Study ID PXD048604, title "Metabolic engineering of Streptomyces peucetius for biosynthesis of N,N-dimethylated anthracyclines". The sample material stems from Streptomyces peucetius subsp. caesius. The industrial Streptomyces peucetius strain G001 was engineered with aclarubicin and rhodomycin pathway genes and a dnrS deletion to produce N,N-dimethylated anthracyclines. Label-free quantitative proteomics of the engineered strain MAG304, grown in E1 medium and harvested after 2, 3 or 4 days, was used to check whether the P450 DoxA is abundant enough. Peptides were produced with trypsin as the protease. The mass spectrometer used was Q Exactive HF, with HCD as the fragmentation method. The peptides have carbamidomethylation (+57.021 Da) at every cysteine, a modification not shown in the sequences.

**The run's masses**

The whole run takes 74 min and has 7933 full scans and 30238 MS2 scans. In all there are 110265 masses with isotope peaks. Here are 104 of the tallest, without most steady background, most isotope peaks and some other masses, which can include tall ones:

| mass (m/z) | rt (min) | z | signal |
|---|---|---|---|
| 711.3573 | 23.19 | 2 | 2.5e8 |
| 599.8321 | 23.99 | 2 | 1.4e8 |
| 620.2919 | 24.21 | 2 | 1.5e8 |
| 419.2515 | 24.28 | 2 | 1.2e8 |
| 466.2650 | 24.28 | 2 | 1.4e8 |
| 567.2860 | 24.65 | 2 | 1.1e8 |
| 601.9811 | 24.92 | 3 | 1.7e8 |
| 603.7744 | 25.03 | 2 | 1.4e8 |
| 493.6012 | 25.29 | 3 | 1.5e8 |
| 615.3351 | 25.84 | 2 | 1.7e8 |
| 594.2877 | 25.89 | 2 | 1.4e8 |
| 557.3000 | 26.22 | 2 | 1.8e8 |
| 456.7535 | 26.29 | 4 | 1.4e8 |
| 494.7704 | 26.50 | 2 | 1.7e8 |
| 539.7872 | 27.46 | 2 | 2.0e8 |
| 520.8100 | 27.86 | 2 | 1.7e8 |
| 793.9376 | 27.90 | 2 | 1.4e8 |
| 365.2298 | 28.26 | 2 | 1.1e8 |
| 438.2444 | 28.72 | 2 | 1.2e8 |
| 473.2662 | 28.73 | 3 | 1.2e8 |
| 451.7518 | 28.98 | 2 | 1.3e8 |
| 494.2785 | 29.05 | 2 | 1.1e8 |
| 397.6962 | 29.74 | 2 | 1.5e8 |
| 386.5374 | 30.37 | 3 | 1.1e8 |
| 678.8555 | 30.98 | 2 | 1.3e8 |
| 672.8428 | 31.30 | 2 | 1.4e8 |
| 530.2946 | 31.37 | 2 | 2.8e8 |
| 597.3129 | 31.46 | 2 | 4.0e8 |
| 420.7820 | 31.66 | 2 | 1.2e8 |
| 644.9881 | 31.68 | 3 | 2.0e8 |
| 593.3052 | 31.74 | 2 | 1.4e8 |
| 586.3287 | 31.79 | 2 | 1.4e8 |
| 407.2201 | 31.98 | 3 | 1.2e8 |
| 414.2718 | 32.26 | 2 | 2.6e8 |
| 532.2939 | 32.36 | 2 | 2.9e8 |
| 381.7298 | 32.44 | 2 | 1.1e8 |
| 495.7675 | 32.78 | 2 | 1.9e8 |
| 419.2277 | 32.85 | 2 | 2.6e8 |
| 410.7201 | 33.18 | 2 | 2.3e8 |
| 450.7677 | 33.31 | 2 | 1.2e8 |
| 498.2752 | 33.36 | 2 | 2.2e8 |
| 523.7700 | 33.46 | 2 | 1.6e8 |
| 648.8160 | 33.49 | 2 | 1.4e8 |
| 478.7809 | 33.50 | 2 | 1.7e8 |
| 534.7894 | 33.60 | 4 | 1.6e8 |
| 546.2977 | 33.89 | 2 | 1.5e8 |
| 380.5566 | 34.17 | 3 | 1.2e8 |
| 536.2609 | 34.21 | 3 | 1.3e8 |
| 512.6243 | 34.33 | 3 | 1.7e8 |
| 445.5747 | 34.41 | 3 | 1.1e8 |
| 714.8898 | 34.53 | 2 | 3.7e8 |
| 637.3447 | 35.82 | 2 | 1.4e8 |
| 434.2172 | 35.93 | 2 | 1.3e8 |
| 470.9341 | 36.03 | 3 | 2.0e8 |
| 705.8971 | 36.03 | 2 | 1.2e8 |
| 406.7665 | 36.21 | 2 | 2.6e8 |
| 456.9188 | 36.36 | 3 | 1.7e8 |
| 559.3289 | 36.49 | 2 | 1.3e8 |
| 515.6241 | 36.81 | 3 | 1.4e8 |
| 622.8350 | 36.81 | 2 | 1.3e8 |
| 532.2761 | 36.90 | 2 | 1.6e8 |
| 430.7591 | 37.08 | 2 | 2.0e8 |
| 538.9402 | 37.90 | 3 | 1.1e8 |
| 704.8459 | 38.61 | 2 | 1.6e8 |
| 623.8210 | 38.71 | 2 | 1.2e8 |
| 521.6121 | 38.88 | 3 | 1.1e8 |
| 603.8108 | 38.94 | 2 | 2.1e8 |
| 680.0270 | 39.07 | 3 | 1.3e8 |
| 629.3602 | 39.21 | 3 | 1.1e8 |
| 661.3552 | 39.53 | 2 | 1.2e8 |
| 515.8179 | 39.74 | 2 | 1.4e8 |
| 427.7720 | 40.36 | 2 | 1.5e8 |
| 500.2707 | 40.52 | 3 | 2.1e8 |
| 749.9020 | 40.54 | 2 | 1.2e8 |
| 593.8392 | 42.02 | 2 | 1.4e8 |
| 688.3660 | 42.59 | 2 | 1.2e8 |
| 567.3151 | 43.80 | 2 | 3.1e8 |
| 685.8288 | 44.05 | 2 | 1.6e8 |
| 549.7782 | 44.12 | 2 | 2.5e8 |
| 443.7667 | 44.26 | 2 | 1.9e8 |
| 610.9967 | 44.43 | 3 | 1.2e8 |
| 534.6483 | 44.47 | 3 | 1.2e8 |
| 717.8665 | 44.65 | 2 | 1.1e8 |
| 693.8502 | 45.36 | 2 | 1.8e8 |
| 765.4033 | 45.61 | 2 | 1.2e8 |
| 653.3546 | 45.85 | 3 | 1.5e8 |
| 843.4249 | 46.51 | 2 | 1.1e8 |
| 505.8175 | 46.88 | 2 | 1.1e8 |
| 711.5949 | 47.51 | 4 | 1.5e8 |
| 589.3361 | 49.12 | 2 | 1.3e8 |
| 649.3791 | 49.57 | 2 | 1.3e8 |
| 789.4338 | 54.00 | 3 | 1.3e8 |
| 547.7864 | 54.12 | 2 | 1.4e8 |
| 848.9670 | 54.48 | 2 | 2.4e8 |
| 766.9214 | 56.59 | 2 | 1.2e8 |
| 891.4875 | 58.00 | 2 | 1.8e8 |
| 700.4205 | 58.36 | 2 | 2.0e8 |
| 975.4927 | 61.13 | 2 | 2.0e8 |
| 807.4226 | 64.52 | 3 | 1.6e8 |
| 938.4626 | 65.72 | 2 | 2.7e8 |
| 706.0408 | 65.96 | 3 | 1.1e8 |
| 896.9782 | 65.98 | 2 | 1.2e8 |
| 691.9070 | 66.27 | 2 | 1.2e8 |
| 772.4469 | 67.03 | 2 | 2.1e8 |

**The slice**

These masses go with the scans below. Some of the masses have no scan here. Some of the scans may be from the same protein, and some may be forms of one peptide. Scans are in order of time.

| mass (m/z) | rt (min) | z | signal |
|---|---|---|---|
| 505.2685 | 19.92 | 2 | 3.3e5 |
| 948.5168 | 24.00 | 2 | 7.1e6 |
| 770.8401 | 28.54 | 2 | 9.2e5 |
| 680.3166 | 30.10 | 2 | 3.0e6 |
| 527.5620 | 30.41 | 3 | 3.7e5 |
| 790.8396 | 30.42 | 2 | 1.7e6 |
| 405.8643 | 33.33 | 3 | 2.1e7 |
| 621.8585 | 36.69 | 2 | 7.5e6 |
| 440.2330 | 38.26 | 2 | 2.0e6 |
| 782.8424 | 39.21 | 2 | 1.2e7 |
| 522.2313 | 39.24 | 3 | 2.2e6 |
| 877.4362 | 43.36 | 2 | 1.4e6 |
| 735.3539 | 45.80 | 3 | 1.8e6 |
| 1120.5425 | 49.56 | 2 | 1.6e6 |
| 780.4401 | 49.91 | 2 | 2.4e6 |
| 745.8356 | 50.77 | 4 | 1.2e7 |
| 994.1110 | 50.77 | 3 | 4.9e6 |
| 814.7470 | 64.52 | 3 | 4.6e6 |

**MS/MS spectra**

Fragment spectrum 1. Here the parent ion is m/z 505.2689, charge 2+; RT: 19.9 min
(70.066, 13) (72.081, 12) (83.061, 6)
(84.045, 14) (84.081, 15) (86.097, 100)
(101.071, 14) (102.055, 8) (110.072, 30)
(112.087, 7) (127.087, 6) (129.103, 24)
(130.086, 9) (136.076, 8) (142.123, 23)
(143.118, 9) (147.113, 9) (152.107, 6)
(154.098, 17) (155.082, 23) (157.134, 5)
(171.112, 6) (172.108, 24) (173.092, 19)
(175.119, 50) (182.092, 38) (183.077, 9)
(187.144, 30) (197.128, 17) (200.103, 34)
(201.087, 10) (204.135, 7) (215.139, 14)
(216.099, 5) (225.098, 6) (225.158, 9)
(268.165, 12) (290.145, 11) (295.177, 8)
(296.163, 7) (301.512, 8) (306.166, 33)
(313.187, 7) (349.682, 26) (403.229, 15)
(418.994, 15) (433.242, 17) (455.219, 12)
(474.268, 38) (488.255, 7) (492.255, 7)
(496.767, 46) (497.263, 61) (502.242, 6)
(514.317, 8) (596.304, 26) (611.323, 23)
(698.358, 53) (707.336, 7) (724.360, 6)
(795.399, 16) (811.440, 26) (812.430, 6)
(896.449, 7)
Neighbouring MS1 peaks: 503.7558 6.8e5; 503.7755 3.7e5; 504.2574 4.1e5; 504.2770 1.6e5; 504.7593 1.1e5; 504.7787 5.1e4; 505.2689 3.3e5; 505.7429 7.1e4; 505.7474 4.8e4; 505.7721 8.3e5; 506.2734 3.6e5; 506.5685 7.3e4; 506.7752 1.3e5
Peak assignments: 147.11 y1+ | 433.24 y4+ | 596.30 y5+ | 724.36 y6+ | 795.40 y7+ | 896.45 y8+ | 215.14 b2+ | 129.10 y1-H2O+ | 130.09 y1-NH3+ | 290.15 y5-NH3++ | 707.34 y6-NH3+ | 197.13 b2-H2O+ | 268.17 b3-H2O+ | 187.14 a2+ | 84.05 immonium Q-NH3 | 84.08 immonium K-NH3 | 86.10 immonium L/I | 101.07 immonium Q | 136.08 immonium Y
Rank 1: LTAQYSQAK, confident, 99%

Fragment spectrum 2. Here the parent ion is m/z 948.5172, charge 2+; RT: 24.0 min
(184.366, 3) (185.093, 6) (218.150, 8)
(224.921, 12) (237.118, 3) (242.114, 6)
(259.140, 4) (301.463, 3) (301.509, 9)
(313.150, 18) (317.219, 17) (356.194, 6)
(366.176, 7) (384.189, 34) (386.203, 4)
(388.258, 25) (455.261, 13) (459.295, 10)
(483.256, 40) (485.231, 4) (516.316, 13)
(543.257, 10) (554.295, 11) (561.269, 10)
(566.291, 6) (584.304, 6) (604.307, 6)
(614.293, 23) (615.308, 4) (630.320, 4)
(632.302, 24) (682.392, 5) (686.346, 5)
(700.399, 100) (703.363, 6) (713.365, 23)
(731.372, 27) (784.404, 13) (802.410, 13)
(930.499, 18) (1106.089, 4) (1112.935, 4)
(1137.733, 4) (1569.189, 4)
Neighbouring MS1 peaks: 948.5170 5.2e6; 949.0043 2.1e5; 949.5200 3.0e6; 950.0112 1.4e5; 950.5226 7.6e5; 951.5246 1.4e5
Peak assignments: nothing assigned
Rank 1: not identified

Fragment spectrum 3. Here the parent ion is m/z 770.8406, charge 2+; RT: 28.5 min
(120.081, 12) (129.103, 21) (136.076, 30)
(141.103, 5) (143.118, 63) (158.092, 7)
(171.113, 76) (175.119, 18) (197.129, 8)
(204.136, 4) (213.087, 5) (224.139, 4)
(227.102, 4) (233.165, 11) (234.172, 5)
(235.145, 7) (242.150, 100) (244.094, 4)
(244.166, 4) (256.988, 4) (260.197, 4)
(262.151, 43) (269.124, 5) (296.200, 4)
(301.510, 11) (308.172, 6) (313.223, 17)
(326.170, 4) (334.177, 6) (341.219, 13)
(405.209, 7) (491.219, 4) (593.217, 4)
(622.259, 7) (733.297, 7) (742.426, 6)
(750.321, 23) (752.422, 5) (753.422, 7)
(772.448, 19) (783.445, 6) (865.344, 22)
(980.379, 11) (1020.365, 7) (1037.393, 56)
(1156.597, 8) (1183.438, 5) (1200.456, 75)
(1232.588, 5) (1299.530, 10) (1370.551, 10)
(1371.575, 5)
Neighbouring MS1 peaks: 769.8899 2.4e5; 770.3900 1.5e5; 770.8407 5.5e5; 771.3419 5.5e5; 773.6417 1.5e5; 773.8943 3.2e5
Peak assignments: 175.12 y1+ | 262.15 y2+ | 491.22 y4+ | 622.26 y5+ | 750.32 y6+ | 865.34 y7+ | 980.38 y8+ | 1037.39 y9+ | 1200.46 y10+ | 1299.53 y11+ | 1370.55 y12+ | 171.11 b2+ | 242.15 b3+ | 341.22 b4+ | 158.09 y1-NH3+ | 733.30 y6-NH3+ | 1020.37 y9-NH3+ | 1183.44 y10-NH3+ | 224.14 b3-H2O+ | 143.12 a2+ | 313.22 a4+ | 244.09 DQ internal | 334.18 AVY internal | 136.08 immonium Y
Rank 1: AVAVYGDDQMNDSR, confident, 99%

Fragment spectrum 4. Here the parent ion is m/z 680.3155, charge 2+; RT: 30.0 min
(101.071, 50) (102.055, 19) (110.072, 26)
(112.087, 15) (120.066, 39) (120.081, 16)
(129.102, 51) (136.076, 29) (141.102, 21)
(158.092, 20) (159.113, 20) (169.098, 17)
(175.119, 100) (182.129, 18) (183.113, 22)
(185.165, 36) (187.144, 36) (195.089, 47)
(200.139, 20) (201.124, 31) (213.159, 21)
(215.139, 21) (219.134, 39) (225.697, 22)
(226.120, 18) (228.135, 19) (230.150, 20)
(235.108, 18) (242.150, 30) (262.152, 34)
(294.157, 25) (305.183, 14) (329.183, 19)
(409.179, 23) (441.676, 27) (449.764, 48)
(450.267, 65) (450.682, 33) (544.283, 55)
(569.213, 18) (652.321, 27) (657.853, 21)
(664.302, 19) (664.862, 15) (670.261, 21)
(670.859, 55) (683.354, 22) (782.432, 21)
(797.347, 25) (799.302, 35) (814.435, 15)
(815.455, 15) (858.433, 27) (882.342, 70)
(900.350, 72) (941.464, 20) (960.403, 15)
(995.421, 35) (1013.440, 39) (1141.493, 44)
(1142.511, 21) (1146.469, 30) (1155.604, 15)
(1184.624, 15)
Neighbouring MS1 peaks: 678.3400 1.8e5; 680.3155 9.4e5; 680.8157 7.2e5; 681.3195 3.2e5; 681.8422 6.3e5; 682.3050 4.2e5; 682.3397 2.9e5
Peak assignments: 120.07 y1+ | 219.13 y2+ | 195.09 b2+ | 294.16 b3+ | 409.18 b4+ | 569.21 b5+ | 670.26 b6+ | 799.30 b7+ | 900.35 b8+ | 450.68 b8++ | 1013.44 b9+ | 1141.49 b10+ | 102.06 y1-H2O+ | 201.12 y2-H2O+ | 329.18 y3-H2O+ | 882.34 b8-H2O+ | 441.68 b8-H2O++ | 995.42 b9-H2O+ | 101.07 immonium Q | 110.07 immonium H
Rank 1: GHVDCTETLQVT, confident, 99%

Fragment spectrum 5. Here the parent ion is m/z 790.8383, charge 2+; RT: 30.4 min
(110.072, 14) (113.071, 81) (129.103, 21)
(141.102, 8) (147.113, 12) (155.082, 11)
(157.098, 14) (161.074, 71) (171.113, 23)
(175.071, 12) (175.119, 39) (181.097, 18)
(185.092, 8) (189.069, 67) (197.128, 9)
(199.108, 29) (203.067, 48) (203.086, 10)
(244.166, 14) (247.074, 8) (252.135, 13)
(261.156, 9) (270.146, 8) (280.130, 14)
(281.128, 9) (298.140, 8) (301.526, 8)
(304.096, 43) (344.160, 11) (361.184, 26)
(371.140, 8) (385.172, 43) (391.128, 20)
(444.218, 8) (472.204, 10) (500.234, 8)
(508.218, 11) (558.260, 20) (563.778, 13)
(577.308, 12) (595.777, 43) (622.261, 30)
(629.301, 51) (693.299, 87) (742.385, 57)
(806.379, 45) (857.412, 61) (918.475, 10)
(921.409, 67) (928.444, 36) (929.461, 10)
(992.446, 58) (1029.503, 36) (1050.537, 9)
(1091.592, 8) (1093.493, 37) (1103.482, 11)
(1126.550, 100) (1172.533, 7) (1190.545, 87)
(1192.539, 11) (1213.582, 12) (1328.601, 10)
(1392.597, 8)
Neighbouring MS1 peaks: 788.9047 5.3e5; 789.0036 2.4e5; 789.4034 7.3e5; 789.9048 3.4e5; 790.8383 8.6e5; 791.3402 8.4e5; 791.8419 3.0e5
Peak assignments: 175.12 y1+ | 361.18 y3+ | 508.22 y4+ | 622.26 y5+ | 693.30 y6+ | 806.38 y7+ | 921.41 y8+ | 992.45 y9+ | 1093.49 y10+ | 1190.55 y11+ | 595.78 y11++ | 1392.60 y13+ | 189.07 b2+ | 304.10 b3+ | 391.13 b4+ | 344.16 y3-NH3+ | 444.22 y4-CH4SO+ | 558.26 y5-CH4SO+ | 629.30 y6-CH4SO+ | 742.39 y7-CH4SO+ | 857.41 y8-CH4SO+ | 928.44 y9-CH4SO+ | 1126.55 y11-CH4SO+ | 1172.53 y11-H2O+ | 563.78 y11-CH4SO++ | 1213.58 y12-CH4SO+ | 1328.60 y13-CH4SO+ | 161.07 a2+ | 157.10 SP-CO internal | 171.11 PT-CO internal | 175.07 DS-CO internal | 181.10 PT-H2O internal | 185.09 SP internal | 199.11 PT internal | 203.07 DS internal | 247.07 MD internal | 252.14 PTA-H2O internal | 270.15 PTA internal | 385.17 PTAD internal
Rank 1: GMDSPTADIANM[Oxidation]GER, confident, 99%

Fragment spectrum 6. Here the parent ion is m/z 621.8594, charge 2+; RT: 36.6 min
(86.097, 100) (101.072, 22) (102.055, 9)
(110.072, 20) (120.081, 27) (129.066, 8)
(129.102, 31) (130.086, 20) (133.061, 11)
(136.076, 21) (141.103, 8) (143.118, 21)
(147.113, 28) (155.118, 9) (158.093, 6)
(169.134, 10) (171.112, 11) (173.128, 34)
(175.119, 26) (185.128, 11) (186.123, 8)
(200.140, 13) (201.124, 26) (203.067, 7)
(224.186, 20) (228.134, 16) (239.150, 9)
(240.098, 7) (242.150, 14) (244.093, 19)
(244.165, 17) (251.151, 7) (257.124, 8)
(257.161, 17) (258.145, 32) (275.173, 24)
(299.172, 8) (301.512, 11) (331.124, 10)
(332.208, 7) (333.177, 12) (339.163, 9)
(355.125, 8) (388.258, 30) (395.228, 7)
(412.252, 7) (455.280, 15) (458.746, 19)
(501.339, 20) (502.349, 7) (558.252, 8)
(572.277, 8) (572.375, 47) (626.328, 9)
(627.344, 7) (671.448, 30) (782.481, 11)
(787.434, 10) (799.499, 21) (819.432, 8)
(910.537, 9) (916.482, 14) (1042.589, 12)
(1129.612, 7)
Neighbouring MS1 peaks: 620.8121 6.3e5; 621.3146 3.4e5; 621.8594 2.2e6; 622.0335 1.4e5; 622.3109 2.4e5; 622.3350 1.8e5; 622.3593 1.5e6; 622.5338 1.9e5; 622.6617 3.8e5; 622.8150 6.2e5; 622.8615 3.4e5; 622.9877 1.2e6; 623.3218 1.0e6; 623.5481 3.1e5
Peak assignments: 147.11 y1+ | 275.17 y2+ | 388.26 y3+ | 501.34 y4+ | 572.38 y5+ | 671.45 y6+ | 799.50 y7+ | 1042.59 y9+ | 1129.61 y10+ | 201.12 b2+ | 572.28 b5+ | 129.10 y1-H2O+ | 130.09 y1-NH3+ | 257.16 y2-H2O+ | 258.15 y2-NH3+ | 782.48 y7-NH3+ | 910.54 y8-NH3+ | 173.13 a2+ | 143.12 VA-CO internal | 171.11 VA internal | 185.13 AL internal | 200.14 QV-CO internal | 203.07 SD internal | 228.13 QV internal | 242.15 LQ internal | 244.09 DQ internal | 257.12 QQ internal | 299.17 QVA internal | 331.12 SDQ internal | 86.10 immonium L/I | 101.07 immonium Q
Rank 1: LSDQQVALLQK, confident, 99%

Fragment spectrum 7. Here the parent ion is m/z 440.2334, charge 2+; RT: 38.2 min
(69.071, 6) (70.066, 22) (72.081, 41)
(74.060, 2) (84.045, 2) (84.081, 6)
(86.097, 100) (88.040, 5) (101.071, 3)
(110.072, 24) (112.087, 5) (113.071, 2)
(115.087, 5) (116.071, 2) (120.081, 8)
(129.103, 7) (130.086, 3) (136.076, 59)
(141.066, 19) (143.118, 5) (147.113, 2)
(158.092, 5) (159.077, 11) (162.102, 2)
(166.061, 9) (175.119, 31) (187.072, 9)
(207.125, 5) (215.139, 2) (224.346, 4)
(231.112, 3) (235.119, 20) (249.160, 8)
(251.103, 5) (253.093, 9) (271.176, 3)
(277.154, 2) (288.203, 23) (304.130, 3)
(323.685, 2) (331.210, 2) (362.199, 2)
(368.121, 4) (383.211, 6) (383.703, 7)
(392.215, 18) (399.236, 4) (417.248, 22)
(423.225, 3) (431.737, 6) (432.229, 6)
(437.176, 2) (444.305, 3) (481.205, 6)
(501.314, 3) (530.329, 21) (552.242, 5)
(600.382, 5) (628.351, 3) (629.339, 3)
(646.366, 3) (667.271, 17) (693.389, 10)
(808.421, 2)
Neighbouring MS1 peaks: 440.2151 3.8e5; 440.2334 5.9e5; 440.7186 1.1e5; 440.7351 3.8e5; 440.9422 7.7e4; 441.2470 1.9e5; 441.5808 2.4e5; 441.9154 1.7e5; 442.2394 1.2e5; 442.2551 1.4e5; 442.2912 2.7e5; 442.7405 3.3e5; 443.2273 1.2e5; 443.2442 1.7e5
Peak assignments: 175.12 y1+ | 288.20 y2+ | 417.25 y3+ | 530.33 y4+ | 693.39 y5+ | 808.42 y6+ | 187.07 b2+ | 158.09 y1-NH3+ | 271.18 y2-NH3+ | 399.24 y3-H2O+ | 159.08 a2+ | 249.16 YL-CO internal | 277.15 YL internal | 84.05 immonium E-H2O | 86.10 immonium L/I | 88.04 immonium D | 112.09 immonium R-NH3 | 136.08 immonium Y
Rank 1: ADYLELR, confident, 99%

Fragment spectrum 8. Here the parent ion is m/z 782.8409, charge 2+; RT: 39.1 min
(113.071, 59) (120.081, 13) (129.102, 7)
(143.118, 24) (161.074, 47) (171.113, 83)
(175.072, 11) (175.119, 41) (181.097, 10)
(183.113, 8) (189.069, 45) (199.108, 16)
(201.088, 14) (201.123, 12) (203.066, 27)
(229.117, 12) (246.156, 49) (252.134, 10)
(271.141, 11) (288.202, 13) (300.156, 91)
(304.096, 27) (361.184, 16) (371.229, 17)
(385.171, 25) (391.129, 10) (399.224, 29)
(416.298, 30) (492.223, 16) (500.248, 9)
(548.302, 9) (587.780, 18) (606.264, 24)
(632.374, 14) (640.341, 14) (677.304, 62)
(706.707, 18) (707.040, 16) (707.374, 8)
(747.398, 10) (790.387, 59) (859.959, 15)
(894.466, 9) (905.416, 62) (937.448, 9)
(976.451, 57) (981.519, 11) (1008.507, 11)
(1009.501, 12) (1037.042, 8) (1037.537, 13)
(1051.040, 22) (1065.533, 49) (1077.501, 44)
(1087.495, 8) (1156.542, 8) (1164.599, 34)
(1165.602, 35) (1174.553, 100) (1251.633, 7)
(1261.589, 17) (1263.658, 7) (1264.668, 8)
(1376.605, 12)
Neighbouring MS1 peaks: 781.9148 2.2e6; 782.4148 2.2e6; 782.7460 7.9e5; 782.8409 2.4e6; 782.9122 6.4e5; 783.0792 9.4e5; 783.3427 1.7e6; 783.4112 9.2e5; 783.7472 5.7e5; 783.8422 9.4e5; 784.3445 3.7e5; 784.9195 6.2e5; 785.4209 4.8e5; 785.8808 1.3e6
Relative to scan 5, this peptide measures about 15.99 Da lighter. The peaks in common include that scan's b2+, b3+, b4+, y1+ and y3+. Moved by the same mass: that scan's y4+ to 492.22, y5+ to 606.26, y6+ to 677.30, y7+ to 790.39, y8+ to 905.42.
Peak assignments: 175.12 y1+ | 361.18 y3+ | 492.22 y4+ | 606.26 y5+ | 677.30 y6+ | 790.39 y7+ | 905.42 y8+ | 976.45 y9+ | 1077.50 y10+ | 1174.55 y11+ | 587.78 y11++ | 1261.59 y12+ | 1376.61 y13+ | 189.07 b2+ | 304.10 b3+ | 391.13 b4+ | 1156.54 y11-H2O+ | 161.07 a2+ | 175.07 DS-CO internal | 181.10 PT-H2O internal | 199.11 PT internal | 201.12 DI-CO internal | 203.07 DS internal | 229.12 DI internal | 385.17 PTAD internal
Rank 1: GMDSPTADIANMGER, confident, 99%
Probable co-eluting peptide: VAEVVGNFDTDLRK/2 at m/z 781.91, with 171.11 b2+ | 300.16 b3+ | 399.22 b4+ | 416.30 y3+ | 632.37 y5+ | 747.40 y6+ | 894.47 y7+ | 1008.51 y8+ | 1065.53 y9+ | 1164.60 y10+

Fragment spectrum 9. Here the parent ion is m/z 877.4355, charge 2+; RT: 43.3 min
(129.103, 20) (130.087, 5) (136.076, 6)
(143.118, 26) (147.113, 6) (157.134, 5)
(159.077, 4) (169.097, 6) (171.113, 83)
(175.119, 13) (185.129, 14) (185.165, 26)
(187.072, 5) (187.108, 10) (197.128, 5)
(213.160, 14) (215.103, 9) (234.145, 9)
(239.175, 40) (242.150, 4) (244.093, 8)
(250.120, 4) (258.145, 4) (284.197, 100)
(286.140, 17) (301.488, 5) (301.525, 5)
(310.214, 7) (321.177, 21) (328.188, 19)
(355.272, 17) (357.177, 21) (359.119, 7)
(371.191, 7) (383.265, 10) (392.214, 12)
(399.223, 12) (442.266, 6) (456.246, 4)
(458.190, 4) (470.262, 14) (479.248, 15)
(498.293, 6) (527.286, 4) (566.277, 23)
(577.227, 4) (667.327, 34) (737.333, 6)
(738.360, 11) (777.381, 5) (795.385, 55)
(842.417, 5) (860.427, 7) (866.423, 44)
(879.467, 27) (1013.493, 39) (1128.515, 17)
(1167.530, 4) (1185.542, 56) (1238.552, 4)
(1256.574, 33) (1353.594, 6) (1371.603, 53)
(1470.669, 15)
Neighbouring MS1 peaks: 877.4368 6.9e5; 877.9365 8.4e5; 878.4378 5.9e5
Peak assignments: 147.11 y1+ | 234.15 y2+ | 321.18 y3+ | 392.21 y4+ | 479.25 y5+ | 566.28 y6+ | 667.33 y7+ | 738.36 y8+ | 795.39 y9+ | 866.42 y10+ | 1013.49 y11+ | 1128.52 y12+ | 1185.54 y13+ | 1256.57 y14+ | 1371.60 y15+ | 1470.67 y16+ | 171.11 b2+ | 284.20 b3+ | 383.27 b4+ | 498.29 b5+ | 129.10 y1-H2O+ | 130.09 y1-NH3+ | 777.38 y9-H2O+ | 1167.53 y13-H2O+ | 1353.59 y15-H2O+ | 143.12 a2+ | 355.27 a4+ | 157.13 AL-CO internal | 159.08 SA internal | 185.13 AL internal | 185.17 LV-CO internal | 187.07 DA internal | 187.11 VD-CO internal | 213.16 LV internal | 215.10 VD internal | 244.09 DAG internal | 286.14 VDA internal | 328.19 LVD internal | 359.12 DAGD internal | 399.22 ALVD internal
Rank 1: VALVDAGDFAGATSSASSK, confident, 99%

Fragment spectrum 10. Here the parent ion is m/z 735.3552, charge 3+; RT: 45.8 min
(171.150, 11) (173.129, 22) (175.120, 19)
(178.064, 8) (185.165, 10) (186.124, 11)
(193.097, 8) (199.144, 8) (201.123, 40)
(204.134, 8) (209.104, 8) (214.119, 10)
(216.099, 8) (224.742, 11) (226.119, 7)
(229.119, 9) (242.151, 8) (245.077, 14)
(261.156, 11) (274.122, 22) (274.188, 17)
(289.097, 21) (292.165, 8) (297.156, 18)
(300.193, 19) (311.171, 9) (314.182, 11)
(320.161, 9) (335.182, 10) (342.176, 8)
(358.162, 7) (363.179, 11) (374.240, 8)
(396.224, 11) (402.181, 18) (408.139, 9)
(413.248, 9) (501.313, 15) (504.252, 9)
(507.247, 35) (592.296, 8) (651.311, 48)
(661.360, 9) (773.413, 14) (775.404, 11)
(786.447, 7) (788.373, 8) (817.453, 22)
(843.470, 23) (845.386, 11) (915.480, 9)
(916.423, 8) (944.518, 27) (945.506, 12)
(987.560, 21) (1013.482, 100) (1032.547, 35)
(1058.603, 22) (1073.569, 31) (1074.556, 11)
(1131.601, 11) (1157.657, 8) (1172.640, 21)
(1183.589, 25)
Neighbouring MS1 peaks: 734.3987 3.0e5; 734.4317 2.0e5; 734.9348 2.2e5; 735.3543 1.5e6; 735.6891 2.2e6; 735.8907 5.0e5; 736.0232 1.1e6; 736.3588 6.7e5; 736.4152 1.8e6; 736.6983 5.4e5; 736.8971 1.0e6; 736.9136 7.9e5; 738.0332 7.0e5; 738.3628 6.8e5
Peak assignments: 175.12 y1+ | 651.31 y5+ | 788.37 y6+ | 845.39 y7+ | 916.42 y8+ | 1013.48 y9+ | 507.25 y9++ | 1183.59 y11+ | 592.30 y11++ | 274.12 b2+ | 402.18 b3+ | 226.12 PAG internal | 320.16 YVG internal | 358.16 LDE internal | 363.18 PAGH internal | 408.14 DEY internal
Rank 1: ICQLDEYVGLPAGHPESYR, confident, 99%

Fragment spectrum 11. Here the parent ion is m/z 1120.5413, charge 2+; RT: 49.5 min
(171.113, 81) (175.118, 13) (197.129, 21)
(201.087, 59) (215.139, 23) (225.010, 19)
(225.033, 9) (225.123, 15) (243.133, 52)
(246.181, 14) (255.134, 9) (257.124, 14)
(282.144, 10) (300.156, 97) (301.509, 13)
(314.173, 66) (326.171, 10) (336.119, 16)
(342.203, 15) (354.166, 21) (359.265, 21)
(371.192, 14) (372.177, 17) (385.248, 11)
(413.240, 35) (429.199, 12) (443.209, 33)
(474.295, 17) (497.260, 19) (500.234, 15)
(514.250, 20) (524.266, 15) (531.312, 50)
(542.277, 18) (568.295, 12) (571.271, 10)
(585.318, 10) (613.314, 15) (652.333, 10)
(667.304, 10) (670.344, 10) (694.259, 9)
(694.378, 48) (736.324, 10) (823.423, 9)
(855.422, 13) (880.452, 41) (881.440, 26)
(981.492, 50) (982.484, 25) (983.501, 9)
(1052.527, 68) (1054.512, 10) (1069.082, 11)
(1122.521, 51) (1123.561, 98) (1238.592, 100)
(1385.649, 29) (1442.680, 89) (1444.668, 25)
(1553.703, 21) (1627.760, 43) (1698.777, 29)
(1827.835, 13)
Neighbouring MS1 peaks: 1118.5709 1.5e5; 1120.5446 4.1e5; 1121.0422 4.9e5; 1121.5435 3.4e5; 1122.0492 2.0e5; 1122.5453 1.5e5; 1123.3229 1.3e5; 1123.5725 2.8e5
Peak assignments: nothing assigned
Rank 1: no peptide assigned

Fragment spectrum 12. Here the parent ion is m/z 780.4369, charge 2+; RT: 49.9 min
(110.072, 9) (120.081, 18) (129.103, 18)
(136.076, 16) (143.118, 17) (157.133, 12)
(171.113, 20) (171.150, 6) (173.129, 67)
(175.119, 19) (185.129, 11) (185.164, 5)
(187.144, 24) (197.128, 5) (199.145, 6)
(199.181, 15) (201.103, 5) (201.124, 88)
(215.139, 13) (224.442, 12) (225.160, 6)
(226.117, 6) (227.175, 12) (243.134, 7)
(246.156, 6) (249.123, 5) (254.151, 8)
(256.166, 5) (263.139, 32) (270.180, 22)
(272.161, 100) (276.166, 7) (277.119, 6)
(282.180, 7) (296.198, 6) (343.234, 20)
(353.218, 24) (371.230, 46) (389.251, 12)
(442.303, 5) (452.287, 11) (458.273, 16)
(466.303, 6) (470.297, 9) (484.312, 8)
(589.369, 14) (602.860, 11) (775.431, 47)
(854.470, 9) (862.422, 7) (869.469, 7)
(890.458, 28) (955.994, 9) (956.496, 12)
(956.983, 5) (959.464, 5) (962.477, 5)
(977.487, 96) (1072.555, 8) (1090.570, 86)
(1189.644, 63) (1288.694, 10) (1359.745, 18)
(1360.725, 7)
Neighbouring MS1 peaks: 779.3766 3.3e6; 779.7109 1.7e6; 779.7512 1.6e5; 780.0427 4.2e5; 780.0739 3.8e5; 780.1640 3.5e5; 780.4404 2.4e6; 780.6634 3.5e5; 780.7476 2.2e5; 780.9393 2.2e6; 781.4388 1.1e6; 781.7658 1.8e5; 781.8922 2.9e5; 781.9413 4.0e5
Peak assignments: 175.12 y1+ | 276.17 y2+ | 389.25 y3+ | 589.37 y5+ | 775.43 y7+ | 890.46 y8+ | 977.49 y9+ | 1090.57 y10+ | 1189.64 y11+ | 1359.75 y13+ | 201.12 b2+ | 272.16 b3+ | 371.23 b4+ | 470.30 b5+ | 1072.56 b11+ | 254.15 b3-H2O+ | 353.22 b4-H2O+ | 452.29 b5-H2O+ | 173.13 a2+ | 343.23 a4+ | 442.30 a5+ | 143.12 VA-CO internal | 171.11 VA internal | 171.15 VV-CO internal | 187.14 LT-CO internal | 197.13 LT-H2O internal | 199.15 VV internal | 215.14 LT internal | 270.18 VAV internal
Rank 1: TVAVVLSDGETVLTR, confident, 99%

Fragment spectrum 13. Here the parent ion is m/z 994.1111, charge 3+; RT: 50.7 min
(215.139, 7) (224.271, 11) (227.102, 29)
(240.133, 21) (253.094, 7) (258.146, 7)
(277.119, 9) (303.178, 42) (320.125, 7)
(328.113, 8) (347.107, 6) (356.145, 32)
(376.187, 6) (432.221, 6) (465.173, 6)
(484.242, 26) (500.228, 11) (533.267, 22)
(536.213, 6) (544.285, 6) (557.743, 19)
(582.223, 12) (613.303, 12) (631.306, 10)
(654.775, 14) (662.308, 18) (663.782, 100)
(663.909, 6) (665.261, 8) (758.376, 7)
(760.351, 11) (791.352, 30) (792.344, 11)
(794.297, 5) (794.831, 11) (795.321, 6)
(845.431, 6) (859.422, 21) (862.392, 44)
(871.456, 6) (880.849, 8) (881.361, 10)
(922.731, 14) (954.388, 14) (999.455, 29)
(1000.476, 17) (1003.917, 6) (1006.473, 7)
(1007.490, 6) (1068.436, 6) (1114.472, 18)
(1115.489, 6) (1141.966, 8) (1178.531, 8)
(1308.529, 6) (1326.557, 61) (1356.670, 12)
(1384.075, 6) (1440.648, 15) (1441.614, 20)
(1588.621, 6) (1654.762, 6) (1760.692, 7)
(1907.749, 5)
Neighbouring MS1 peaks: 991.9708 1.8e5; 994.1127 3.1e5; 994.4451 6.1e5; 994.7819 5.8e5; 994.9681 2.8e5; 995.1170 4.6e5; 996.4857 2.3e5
Peak assignments: 303.18 y2+ | 432.22 y3+ | 533.27 y4+ | 662.31 y5+ | 791.35 y6+ | 862.39 y7+ | 999.46 y8+ | 500.23 y8++ | 1114.47 y9+ | 557.74 y9++ | 1326.56 y11+ | 663.78 y11++ | 1588.62 y13+ | 794.83 y13++ | 1760.69 y15+ | 880.85 y15++ | 1907.75 y16+ | 954.39 y16++ | 1003.92 y17++ | 1068.44 y18++ | 1141.97 y19++ | 922.73 y23+++ | 215.14 b2+ | 845.43 b7+ | 1654.76 b14+ | 1308.53 y11-H2O+ | 654.78 y11-H2O++ | 227.10 PE internal | 240.13 EK-H2O internal | 253.09 DH internal | 258.15 EK internal | 277.12 FE internal | 320.13 FGD internal | 328.11 DPD internal | 356.15 PEE internal | 376.19 FEV internal | 465.17 PDDH internal | 484.24 PEEK internal | 536.21 PDDHA internal | 631.31 PEEKF internal | 760.35 PEEKFE internal
Rank 1: LTPEEKFEVFGDFDPDDHAEETEQR, confident, 99%

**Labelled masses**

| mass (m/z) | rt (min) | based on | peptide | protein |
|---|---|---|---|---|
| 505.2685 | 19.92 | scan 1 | LTAQYSQAK | Transport permease protein (A0ABY6IG89) |
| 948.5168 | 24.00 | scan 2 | not assigned | - |
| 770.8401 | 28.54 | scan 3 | AVAVYGDDQMNDSR | Glycerol-3-phosphate dehydrogenase/oxidase (A0ABY6I2M0) |
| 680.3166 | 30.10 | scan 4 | GHVDCTETLQVT | - |
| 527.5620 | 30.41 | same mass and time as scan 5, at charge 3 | GMDSPTADIANM[Oxidation]GER | - |
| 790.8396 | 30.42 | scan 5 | GMDSPTADIANM[Oxidation]GER | - |
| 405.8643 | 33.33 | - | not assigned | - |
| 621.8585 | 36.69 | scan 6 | LSDQQVALLQK | - |
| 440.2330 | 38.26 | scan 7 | ADYLELR | - |
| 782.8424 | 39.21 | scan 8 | GMDSPTADIANMGER | - |
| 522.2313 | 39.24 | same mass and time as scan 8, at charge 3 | GMDSPTADIANMGER | - |
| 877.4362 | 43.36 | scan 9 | VALVDAGDFAGATSSASSK | Glycerol-3-phosphate dehydrogenase/oxidase (A0ABY6I2M0) |
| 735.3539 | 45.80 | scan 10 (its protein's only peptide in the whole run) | ICQLDEYVGLPAGHPESYR | nagB (rests on one peptide) |
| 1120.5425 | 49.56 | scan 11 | not assigned | - |
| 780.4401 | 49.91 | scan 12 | TVAVVLSDGETVLTR | - |
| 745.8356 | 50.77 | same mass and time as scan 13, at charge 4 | LTPEEKFEVFGDFDPDDHAEETEQR | - |
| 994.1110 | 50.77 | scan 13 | LTPEEKFEVFGDFDPDDHAEETEQR | - |
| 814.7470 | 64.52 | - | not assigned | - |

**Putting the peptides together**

- Scans 3 and 9: 2 peptides of Glycerol-3-phosphate dehydrogenase/oxidase (OGH68_06955, A0ABY6I2M0). These scans cover residues 65-83 and 179-192 of its 541 residues.